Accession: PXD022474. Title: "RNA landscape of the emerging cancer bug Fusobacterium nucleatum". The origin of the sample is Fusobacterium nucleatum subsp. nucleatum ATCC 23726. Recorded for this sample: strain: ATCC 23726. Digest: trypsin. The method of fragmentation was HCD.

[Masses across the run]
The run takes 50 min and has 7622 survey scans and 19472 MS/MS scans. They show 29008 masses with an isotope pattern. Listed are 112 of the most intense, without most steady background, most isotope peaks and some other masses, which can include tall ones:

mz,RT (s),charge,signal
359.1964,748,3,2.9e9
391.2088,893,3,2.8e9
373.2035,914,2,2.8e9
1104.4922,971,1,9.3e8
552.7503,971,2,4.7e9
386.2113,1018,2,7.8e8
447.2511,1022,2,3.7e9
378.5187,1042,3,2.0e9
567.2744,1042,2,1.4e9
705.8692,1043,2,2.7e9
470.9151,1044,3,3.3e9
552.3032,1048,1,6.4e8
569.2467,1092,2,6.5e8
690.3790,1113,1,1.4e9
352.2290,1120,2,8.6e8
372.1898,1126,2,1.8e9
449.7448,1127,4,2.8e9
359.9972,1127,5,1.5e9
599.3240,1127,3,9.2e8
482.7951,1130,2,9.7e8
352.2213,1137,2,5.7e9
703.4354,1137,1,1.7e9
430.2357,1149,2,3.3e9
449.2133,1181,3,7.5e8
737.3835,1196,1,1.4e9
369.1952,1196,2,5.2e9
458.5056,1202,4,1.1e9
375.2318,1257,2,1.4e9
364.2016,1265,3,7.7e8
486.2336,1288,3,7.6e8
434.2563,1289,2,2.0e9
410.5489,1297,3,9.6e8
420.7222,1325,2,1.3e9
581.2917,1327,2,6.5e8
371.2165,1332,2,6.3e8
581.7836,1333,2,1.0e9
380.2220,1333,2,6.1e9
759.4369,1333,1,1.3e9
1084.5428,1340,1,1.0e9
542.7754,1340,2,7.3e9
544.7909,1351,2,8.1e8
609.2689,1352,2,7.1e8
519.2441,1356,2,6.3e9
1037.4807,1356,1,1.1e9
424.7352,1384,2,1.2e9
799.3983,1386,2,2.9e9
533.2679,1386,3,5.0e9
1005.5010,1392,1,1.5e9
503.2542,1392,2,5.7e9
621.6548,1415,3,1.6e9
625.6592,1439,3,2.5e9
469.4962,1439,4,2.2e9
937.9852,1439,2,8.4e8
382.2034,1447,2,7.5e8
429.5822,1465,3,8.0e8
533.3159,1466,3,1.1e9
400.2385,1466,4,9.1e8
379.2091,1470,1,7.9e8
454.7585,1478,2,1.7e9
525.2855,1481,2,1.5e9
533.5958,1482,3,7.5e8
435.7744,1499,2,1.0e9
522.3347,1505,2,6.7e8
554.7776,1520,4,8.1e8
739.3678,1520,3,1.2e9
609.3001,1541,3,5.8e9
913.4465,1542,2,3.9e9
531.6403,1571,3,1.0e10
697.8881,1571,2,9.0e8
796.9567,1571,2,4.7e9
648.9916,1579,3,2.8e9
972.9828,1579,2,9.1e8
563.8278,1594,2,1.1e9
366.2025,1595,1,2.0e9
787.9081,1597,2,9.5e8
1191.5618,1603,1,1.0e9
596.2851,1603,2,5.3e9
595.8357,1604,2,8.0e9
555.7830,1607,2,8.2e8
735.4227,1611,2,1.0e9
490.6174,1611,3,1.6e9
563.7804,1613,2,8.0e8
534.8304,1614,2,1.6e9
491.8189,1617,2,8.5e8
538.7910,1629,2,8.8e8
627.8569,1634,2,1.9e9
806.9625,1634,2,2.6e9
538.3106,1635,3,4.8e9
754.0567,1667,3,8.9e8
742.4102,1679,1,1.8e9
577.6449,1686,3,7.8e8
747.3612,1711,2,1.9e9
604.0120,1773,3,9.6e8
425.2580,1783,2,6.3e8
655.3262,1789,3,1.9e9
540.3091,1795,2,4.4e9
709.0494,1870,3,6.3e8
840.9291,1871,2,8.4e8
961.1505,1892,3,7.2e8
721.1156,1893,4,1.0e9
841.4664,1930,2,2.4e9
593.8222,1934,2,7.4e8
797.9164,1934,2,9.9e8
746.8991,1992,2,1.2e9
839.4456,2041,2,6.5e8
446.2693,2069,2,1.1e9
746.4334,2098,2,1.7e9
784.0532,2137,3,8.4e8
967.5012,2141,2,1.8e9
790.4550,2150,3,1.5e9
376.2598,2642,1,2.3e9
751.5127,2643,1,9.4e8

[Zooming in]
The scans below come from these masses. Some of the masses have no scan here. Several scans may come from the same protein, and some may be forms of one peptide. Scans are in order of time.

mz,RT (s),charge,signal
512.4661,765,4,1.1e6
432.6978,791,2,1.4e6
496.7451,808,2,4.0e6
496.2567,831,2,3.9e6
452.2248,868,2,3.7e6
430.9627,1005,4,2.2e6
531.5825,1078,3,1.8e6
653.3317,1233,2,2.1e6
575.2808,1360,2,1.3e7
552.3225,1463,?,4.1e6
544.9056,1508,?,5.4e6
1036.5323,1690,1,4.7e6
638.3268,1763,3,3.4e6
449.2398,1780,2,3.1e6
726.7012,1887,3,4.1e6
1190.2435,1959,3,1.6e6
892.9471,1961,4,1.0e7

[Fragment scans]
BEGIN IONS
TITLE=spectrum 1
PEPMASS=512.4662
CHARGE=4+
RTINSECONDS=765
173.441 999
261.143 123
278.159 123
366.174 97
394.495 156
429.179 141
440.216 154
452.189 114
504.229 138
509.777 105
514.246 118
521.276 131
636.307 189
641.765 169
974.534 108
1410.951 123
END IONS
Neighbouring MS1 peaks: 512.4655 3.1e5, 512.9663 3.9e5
Proposed peptides:
* TGKC(cam)EHC(cam)HGTGGEDDKMK, low
Protein: a variant or close relative of Chaperone protein DnaJ (dnaJ, Q8RH03), if the peptide is right
Annotation: 261.143 = y4^2, 521.276 = y4, 636.307 = y5, 641.765 = b12^2

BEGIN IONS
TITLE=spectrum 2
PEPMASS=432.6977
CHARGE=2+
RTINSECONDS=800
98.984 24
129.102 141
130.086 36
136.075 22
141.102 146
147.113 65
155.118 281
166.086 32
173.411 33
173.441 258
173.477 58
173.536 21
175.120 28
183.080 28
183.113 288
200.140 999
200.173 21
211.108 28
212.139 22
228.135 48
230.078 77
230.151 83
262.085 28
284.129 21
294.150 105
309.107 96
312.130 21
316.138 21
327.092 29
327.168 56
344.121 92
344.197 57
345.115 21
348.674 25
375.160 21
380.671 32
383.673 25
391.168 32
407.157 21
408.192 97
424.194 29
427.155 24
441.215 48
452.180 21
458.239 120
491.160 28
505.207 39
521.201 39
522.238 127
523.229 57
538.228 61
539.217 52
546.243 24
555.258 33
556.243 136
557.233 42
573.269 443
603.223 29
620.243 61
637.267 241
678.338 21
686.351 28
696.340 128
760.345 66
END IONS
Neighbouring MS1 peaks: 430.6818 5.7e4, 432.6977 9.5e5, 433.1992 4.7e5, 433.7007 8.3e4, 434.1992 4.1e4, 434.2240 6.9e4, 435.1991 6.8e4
Proposed peptides:
* NIDNNM(ox)K, very high
Protein: Carbamoyl phosphate synthase small chain (carA, Q8RG87)
Annotation: 129.102 = y1-H2O, 130.086 = y1-NH3, 147.113 = y1, 200.140 = a2, 211.108 = b2-NH3, 228.135 = b2, 230.151 = y2-CH4SO, 294.150 = y2, 344.121 = int DNN, 344.197 = y3-CH4SO, 391.168 = y3-NH3, 408.192 = y3, 458.239 = y4-CH4SO, 491.160 = int DNNM(ox), 505.207 = y4-NH3, 522.238 = y4, 573.269 = y5-CH4SO, 620.243 = y5-NH3, 637.267 = y5, 686.351 = y6-CH4SO

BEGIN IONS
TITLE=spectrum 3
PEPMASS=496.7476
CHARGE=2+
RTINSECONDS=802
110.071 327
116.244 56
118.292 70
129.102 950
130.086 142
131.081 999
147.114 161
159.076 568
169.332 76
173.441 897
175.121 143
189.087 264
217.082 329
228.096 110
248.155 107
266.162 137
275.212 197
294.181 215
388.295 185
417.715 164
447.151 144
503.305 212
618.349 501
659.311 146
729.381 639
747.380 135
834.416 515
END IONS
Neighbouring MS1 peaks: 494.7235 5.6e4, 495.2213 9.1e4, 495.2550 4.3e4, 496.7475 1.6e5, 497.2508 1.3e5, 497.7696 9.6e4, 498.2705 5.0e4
Proposed peptides:
* SASEN(deam)DIKK, high
Protein: Chaperone protein DnaJ (dnaJ, Q8RH03)
Annotation: 129.102 = y1-H2O, 130.086 = y1-NH3, 131.081 = a2, 147.114 = y1, 159.076 = b2, 189.087 = int SE-CO, 217.082 = int SE, 228.096 = b3-H2O, 275.212 = y2, 388.295 = y3, 417.715 = y7^2, 618.349 = y5, 729.381 = y6-H2O, 747.380 = y6, 834.416 = y7

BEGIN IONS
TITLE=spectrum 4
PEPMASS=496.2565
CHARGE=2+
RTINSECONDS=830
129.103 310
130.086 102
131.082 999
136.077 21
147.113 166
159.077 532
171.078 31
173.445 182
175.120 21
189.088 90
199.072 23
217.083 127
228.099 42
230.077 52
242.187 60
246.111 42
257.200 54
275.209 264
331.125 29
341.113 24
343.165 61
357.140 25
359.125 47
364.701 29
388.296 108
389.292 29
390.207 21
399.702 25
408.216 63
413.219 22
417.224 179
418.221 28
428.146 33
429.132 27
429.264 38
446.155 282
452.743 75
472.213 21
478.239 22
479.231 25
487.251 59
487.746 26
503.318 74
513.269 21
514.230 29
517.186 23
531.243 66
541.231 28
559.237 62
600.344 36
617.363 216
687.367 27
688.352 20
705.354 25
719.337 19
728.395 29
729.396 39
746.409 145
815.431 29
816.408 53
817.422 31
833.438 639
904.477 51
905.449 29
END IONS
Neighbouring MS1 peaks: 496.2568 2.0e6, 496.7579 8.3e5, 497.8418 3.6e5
Relative to scan 3, the neutral mass is about 0.98 Da lighter. The peaks in common include scan 3's b2, y1, y2 and y3. Moved by the same mass, divided by the ion's charge: that scan's y5 to 617.363, y6 to 746.409, y7 to 833.438, y7^2 to 417.224.
Proposed peptides:
* SASENDIKK, very high
Protein: Chaperone protein DnaJ (dnaJ, Q8RH03)
Annotation: 129.103 = y1-H2O, 130.086 = y1-NH3, 131.082 = a2, 147.113 = y1, 159.077 = b2, 189.088 = int SE-CO, 199.072 = int SE-H2O, 217.083 = int SE, 228.099 = b3-H2O, 230.077 = int ND, 242.187 = int IK, 246.111 = b3, 257.200 = y2-H2O, 275.209 = y2, 331.125 = int SEN, 343.165 = int NDI, 357.140 = b4-H2O, 364.701 = y6-H2O^2, 388.296 = y3, 408.216 = y7-H2O^2, 417.224 = y7^2, 446.155 = int SEND, 452.743 = y8^2, 487.251 = prec-H2O^2, 487.746 = prec-NH3^2, 503.318 = y4, 600.344 = y5-NH3, 617.363 = y5, 728.395 = y6-H2O, 746.409 = y6, 815.431 = y7-H2O, 816.408 = y7-NH3, 833.438 = y7, 904.477 = y8

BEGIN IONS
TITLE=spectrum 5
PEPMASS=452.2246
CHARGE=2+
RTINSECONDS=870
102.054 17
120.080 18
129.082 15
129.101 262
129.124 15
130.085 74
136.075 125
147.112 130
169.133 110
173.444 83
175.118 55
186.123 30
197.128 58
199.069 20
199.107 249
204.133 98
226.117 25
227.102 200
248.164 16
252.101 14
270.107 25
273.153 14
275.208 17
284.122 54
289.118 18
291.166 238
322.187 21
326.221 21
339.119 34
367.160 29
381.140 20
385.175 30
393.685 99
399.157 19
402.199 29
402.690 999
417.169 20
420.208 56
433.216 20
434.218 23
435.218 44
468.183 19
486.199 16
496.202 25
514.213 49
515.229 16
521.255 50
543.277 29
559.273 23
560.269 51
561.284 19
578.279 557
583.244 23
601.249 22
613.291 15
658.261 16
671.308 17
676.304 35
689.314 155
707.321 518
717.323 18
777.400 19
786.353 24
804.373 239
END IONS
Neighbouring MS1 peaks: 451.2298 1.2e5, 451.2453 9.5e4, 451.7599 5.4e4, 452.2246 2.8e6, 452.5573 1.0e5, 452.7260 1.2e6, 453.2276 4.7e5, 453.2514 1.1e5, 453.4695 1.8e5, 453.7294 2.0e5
Proposed peptides:
* VPEGTESGK, very high
Protein: Chaperone protein DnaJ (dnaJ, Q8RH03)
Annotation: 102.054 = immonium E, 129.101 = y1-H2O, 130.085 = y1-NH3, 147.112 = y1, 169.133 = a2, 186.123 = y2-H2O, 197.128 = b2, 199.107 = int PE-CO, 204.133 = y2, 227.102 = int PE, 273.153 = y3-H2O, 284.122 = int PEG, 291.166 = y3, 385.175 = int PEGT, 393.685 = y8-H2O^2, 402.199 = y4-H2O, 402.690 = y8^2, 420.208 = y4, 514.213 = int PEGTE, 521.255 = y5, 560.269 = y6-H2O, 578.279 = y6, 601.249 = int PEGTES, 613.291 = b6, 689.314 = y7-H2O, 707.321 = y7, 786.353 = y8-H2O, 804.373 = y8

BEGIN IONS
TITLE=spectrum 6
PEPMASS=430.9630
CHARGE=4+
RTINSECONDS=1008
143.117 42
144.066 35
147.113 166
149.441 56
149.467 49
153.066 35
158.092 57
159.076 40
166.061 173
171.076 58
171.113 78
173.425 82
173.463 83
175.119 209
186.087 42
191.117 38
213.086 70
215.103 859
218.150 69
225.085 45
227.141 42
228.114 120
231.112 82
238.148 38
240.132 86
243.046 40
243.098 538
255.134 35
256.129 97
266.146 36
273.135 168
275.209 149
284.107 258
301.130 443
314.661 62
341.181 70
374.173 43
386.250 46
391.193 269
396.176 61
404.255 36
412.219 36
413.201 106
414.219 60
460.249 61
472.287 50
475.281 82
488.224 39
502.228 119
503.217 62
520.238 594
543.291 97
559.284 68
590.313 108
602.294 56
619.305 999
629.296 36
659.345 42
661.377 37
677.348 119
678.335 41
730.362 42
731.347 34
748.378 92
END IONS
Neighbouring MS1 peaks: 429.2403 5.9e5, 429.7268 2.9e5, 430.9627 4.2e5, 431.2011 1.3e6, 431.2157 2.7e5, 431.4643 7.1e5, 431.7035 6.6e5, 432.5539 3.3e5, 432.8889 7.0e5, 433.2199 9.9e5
Proposed peptides:
* YHPDKFANASDAEKK, very high
Protein: Chaperone protein DnaJ (dnaJ, Q8RH03)
Annotation: 147.113 = y1, 238.148 = y4^2, 273.135 = a2, 275.209 = y2, 301.130 = b2, 404.255 = y3, 590.313 = y5, 659.345 = y6-H2O, 677.348 = y6, 748.378 = y7

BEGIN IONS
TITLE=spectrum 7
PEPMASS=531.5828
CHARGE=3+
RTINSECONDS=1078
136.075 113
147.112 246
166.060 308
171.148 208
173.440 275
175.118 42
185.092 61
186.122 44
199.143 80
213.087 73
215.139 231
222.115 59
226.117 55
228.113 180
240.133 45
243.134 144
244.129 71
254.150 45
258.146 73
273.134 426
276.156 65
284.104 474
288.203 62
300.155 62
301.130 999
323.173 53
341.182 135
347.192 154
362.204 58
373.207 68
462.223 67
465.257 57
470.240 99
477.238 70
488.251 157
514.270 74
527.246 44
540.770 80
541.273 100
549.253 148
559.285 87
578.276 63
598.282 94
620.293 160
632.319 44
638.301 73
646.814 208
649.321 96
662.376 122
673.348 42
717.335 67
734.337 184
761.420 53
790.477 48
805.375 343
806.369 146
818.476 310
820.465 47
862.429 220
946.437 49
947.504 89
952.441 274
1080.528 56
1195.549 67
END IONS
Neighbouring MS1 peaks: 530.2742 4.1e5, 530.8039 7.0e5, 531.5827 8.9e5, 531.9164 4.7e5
Against scan 6, this peptide measures about 128.10 Da lighter. Recurring here: that scan's b2 and y1. Shifted by that mass: scan 6's y3 to 276.156 (y2 here), y5 to 462.223 (y4 here), y6 to 549.253 (y5 here), y7 to 620.293 (y6 here).
Proposed peptides:
* YHPDKFANASDAEK, very high
Protein: Chaperone protein DnaJ (dnaJ, Q8RH03)
Annotation: 136.075 = immonium Y, 147.112 = y1, 185.092 = int PD-CO, 213.087 = int PD, 244.129 = int DK, 258.146 = y2-H2O, 273.134 = a2, 276.156 = y2, 301.130 = b2, 341.182 = int PDK, 347.192 = y3, 462.223 = y4, 488.251 = int PDKF, 540.770 = y10^2, 541.273 = y10^2 13C, 549.253 = y5, 559.285 = int PDKFA, 598.282 = y11^2, 620.293 = y6, 638.301 = y12-NH3^2, 646.814 = y12^2, 734.337 = y7, 805.375 = y8, 952.441 = y9, 1080.528 = y10, 1195.549 = y11

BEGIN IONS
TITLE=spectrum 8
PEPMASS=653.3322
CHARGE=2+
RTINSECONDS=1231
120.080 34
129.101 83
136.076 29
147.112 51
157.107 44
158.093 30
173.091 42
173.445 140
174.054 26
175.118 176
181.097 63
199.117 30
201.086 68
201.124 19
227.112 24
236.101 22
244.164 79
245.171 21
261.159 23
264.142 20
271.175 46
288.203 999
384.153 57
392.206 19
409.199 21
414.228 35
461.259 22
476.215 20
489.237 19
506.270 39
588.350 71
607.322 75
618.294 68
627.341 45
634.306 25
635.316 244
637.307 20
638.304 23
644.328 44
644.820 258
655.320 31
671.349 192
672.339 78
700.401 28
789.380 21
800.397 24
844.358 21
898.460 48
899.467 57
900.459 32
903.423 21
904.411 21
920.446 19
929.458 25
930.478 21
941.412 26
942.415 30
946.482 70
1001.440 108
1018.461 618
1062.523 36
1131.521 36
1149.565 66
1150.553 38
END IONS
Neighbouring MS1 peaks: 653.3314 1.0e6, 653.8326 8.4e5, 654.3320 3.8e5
Proposed peptides:
* RSYVEPGNDLR, very high
Protein: Chaperone protein DnaJ (dnaJ, Q8RH03)
Annotation: 136.076 = immonium Y, 157.107 = y1-H2O, 158.093 = y1-NH3, 175.118 = y1, 227.112 = b2-NH3, 271.175 = y2-NH3, 288.203 = y2, 384.153 = int PGND, 489.237 = b4-NH3, 506.270 = b4, 607.322 = a5, 618.294 = b5-NH3, 635.316 = b5, 644.328 = prec-H2O^2, 644.820 = prec-NH3^2, 671.349 = y6, 789.380 = b7, 800.397 = y7, 899.467 = y8, 903.423 = b8, 1001.440 = b9-NH3, 1018.461 = b9, 1062.523 = y9, 1131.521 = b10, 1149.565 = y10

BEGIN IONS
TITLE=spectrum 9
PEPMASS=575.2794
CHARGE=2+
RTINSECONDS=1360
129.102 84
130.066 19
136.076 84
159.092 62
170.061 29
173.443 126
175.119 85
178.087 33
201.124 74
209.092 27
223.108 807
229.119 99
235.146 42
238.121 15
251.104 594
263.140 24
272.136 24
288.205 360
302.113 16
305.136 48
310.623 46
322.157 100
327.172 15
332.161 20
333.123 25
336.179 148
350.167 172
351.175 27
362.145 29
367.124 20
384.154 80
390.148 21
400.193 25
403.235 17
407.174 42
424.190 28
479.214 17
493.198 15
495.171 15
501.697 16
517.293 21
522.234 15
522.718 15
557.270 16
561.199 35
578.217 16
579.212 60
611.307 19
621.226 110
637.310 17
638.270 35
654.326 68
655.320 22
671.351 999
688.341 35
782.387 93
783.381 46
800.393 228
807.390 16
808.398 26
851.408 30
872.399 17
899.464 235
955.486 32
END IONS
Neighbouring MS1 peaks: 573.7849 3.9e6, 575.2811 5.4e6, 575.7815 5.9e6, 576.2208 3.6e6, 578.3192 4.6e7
Relative to scan 8, the neutral mass is about 156.11 Da lighter. The peaks in common include scan 8's y1, y2, y6, y7 and y8. Moved by the same mass: that scan's b5 to 479.214 (b4 here).
Proposed peptides:
* SYVEPGNDLR, very high
Protein: Chaperone protein DnaJ (dnaJ, Q8RH03)
Annotation: 136.076 = immonium Y, 175.119 = y1, 201.124 = int VE-CO, 223.108 = a2, 229.119 = int VE, 235.146 = int YV-CO, 251.104 = b2, 263.140 = int YV, 288.205 = y2, 327.172 = y6-H2O^2, 332.161 = b3-H2O, 336.179 = y6^2, 384.154 = int PGND, 403.235 = y3, 479.214 = b4, 557.270 = y5-NH3, 654.326 = y6-NH3, 671.351 = y6, 782.387 = y7-H2O, 800.393 = y7, 899.464 = y8

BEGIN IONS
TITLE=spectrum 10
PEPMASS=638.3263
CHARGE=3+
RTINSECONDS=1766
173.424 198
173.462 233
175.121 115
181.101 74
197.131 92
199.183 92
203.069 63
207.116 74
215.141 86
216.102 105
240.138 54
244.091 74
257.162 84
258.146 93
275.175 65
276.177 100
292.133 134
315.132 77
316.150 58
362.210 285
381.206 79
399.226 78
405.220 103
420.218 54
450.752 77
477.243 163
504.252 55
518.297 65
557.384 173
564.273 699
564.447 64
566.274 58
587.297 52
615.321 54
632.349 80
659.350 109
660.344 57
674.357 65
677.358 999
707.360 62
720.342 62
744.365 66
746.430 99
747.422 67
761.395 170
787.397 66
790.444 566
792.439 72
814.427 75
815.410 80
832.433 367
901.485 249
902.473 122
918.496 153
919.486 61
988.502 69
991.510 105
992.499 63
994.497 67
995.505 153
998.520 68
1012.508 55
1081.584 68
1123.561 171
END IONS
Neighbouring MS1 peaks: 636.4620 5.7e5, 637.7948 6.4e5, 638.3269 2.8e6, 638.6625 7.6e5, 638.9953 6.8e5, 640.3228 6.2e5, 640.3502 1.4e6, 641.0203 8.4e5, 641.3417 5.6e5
Proposed peptides:
* FKEINEAYQILSDSQK, very high
Protein: Chaperone protein DnaJ (dnaJ, Q8RH03)
Annotation: 203.069 = int SD, 216.102 = int SQ, 258.146 = y2-NH3, 275.175 = y2, 276.177 = b2, 292.133 = int YQ, 362.210 = y3, 405.220 = b3, 450.752 = y8-H2O^2, 477.243 = y4, 564.273 = y5, 615.321 = b5-NH3, 632.349 = b5, 659.350 = y6-H2O, 677.358 = y6, 744.365 = b6-NH3, 761.395 = b6, 790.444 = y7, 814.427 = b7-H2O, 815.410 = b7-NH3, 832.433 = b7, 901.485 = y8-NH3, 918.496 = y8, 995.505 = b8, 1123.561 = b9

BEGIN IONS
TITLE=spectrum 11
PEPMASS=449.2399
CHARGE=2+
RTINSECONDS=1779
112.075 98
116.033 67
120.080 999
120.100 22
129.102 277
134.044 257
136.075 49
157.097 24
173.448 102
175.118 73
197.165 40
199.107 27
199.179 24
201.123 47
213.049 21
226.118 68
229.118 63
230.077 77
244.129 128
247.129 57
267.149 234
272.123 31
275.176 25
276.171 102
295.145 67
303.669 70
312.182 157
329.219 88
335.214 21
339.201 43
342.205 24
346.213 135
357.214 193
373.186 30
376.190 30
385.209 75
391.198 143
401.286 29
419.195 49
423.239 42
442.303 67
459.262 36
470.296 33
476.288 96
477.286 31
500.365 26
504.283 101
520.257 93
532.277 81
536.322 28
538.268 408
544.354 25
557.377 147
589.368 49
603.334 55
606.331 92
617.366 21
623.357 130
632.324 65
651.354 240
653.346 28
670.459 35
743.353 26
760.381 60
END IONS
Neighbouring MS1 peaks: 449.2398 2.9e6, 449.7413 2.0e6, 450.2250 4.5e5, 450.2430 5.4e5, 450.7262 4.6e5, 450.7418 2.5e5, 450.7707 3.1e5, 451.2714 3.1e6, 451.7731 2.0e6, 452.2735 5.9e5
Proposed peptides:
* FFKDIID, high
Protein: Chaperone protein DnaJ (dnaJ, Q8RH03)
Annotation: 116.033 = y1-H2O, 120.080 = immonium F, 134.044 = y1, 229.118 = y2-H2O, 244.129 = int KD, 247.129 = y2, 267.149 = a2, 276.171 = int FK, 295.145 = b2, 342.205 = y3-H2O, 357.214 = int KDI, 391.198 = int FKD, 423.239 = b3, 470.296 = int KDII, 504.283 = int FKDI, 520.257 = b4-H2O, 538.268 = b4, 603.334 = y5, 623.357 = a5, 651.354 = b5

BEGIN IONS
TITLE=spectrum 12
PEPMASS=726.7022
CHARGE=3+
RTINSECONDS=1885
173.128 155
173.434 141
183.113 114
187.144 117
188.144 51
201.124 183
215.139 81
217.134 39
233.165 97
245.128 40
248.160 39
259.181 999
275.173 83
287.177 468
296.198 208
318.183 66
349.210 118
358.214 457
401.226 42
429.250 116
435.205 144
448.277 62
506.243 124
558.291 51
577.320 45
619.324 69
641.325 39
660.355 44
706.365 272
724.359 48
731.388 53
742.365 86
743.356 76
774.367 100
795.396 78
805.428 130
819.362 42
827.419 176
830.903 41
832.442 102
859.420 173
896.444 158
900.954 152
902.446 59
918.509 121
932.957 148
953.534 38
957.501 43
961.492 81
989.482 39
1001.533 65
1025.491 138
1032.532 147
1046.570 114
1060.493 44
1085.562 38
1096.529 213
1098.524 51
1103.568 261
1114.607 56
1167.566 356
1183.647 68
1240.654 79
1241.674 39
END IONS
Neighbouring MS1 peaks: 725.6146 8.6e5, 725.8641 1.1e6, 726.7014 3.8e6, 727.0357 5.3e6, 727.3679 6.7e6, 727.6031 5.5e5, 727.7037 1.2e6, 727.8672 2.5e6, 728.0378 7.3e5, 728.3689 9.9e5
Proposed peptides:
* VTIFGIC(cam)M(ox)GHQLVSLAC(cam)GAK, very high
Protein: Carbamoyl phosphate synthase small chain (carA, Q8RG87)
Annotation: 173.128 = a2, 183.113 = b2-H2O, 201.124 = b2, 275.173 = y3, 296.198 = b3-H2O, 318.183 = int IFG, 435.205 = y4, 506.243 = y5, 619.324 = y6, 706.365 = y7, 742.365 = y14-CH4SO^2, 774.367 = y14^2, 805.428 = y8, 827.419 = y16-CH4SO^2, 830.903 = y15^2, 859.420 = y16^2, 900.954 = y17-CH4SO^2, 918.509 = y9, 932.957 = y17^2, 957.501 = y18-CH4SO^2, 989.482 = y18^2, 1046.570 = y10, 1183.647 = y11, 1240.654 = y12

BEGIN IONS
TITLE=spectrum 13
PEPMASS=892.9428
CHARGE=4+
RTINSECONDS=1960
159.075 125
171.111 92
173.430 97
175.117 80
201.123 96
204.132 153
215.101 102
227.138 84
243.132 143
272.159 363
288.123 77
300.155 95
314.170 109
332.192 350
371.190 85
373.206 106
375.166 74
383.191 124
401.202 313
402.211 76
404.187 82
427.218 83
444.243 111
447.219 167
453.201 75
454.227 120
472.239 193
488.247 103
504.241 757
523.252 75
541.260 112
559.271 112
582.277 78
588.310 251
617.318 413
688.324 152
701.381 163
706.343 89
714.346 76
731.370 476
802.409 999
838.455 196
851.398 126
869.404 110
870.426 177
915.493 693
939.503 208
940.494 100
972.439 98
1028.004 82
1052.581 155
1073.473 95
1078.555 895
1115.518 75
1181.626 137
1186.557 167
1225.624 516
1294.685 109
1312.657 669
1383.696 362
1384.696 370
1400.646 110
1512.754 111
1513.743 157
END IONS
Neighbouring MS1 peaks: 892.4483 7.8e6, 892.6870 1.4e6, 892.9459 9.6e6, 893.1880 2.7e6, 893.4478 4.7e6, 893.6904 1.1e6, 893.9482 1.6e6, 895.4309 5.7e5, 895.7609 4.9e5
Proposed peptides:
* VDITSQNHGYAVDIDSLNDTDLELTHIAINDR at M+1, high
Protein: Carbamoyl phosphate synthase small chain (carA, Q8RG87)
Annotation: 175.117 = y1, 215.101 = b2, 404.187 = y3, 588.310 = y5, 701.381 = y6, 838.455 = y7, 870.426 = y15^2, 939.503 = y8, 1028.004 = y18^2, 1052.581 = y9, 1115.518 = b10, 1181.626 = y10, 1186.557 = b11, 1400.646 = b13, 1513.743 = b14

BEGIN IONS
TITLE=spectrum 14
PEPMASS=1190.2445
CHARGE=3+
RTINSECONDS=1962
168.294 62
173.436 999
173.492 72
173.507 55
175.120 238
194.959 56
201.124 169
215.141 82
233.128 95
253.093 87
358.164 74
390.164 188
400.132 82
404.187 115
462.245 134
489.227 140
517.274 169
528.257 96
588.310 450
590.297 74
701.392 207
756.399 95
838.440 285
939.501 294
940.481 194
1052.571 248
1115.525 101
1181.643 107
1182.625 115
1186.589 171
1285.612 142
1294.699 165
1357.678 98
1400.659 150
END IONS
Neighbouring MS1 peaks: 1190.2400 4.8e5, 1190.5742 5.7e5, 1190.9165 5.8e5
Proposed peptides:
* VDITSQNHGYAVDIDSLNDTDLELTHIAINDR at M+1, moderate
* VDITSQNHGYAVDIDSLN(deam)DTDLELTHIAINDR, very low
A deamidated peptide is hard to tell from a heavier isotope of the unmodified one.
Protein: Carbamoyl phosphate synthase small chain (carA, Q8RG87)
Annotation, assuming the first: 175.120 = y1, 201.124 = int SL, 215.141 = int IT, 404.187 = y3, 517.274 = y4, 588.310 = y5, 701.392 = y6, 838.440 = y7, 939.501 = y8, 1052.571 = y9, 1115.525 = b10, 1181.643 = y10, 1285.612 = b12, 1294.699 = y11, 1400.659 = b13

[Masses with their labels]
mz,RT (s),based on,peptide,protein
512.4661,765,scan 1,TGKC(cam)EHC(cam)HGTGGEDDKMK (uncertain),"a variant or close relative of dnaJ, if the peptide is right"
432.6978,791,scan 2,NIDNNM(ox)K,carA
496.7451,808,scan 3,SASEN(deam)DIKK,dnaJ
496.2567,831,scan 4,SASENDIKK,dnaJ
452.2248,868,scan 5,VPEGTESGK,dnaJ
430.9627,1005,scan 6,YHPDKFANASDAEKK,dnaJ
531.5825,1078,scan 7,YHPDKFANASDAEK,dnaJ
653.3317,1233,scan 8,RSYVEPGNDLR,dnaJ
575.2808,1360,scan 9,SYVEPGNDLR,dnaJ
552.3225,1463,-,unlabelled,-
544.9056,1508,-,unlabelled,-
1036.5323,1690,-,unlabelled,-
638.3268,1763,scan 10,FKEINEAYQILSDSQK,dnaJ
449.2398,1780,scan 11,FFKDIID,dnaJ
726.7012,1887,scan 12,VTIFGIC(cam)M(ox)GHQLVSLAC(cam)GAK,carA
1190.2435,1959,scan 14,VDITSQNHGYAVDIDSLNDTDLELTHIAINDR at M+1 (uncertain),carA
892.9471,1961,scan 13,VDITSQNHGYAVDIDSLNDTDLELTHIAINDR at M+1,carA

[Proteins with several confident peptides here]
- Scans 2, 12, 13 and 14: 3 peptides of Carbamoyl phosphate synthase small chain (carA, Q8RG87). These scans cover residues 241-260, 283-314 and 352-358 of its 358 residues.
- Scans 3, 4, 5, 6, 7, 8, 9, 10 and 11: 8 peptides of Chaperone protein DnaJ (dnaJ, Q8RH03). These scans cover residues 15-23, 32-46, 52-67, 125-135, 313-321 and 386-392 of its 392 residues. Scan 1 may belong here too.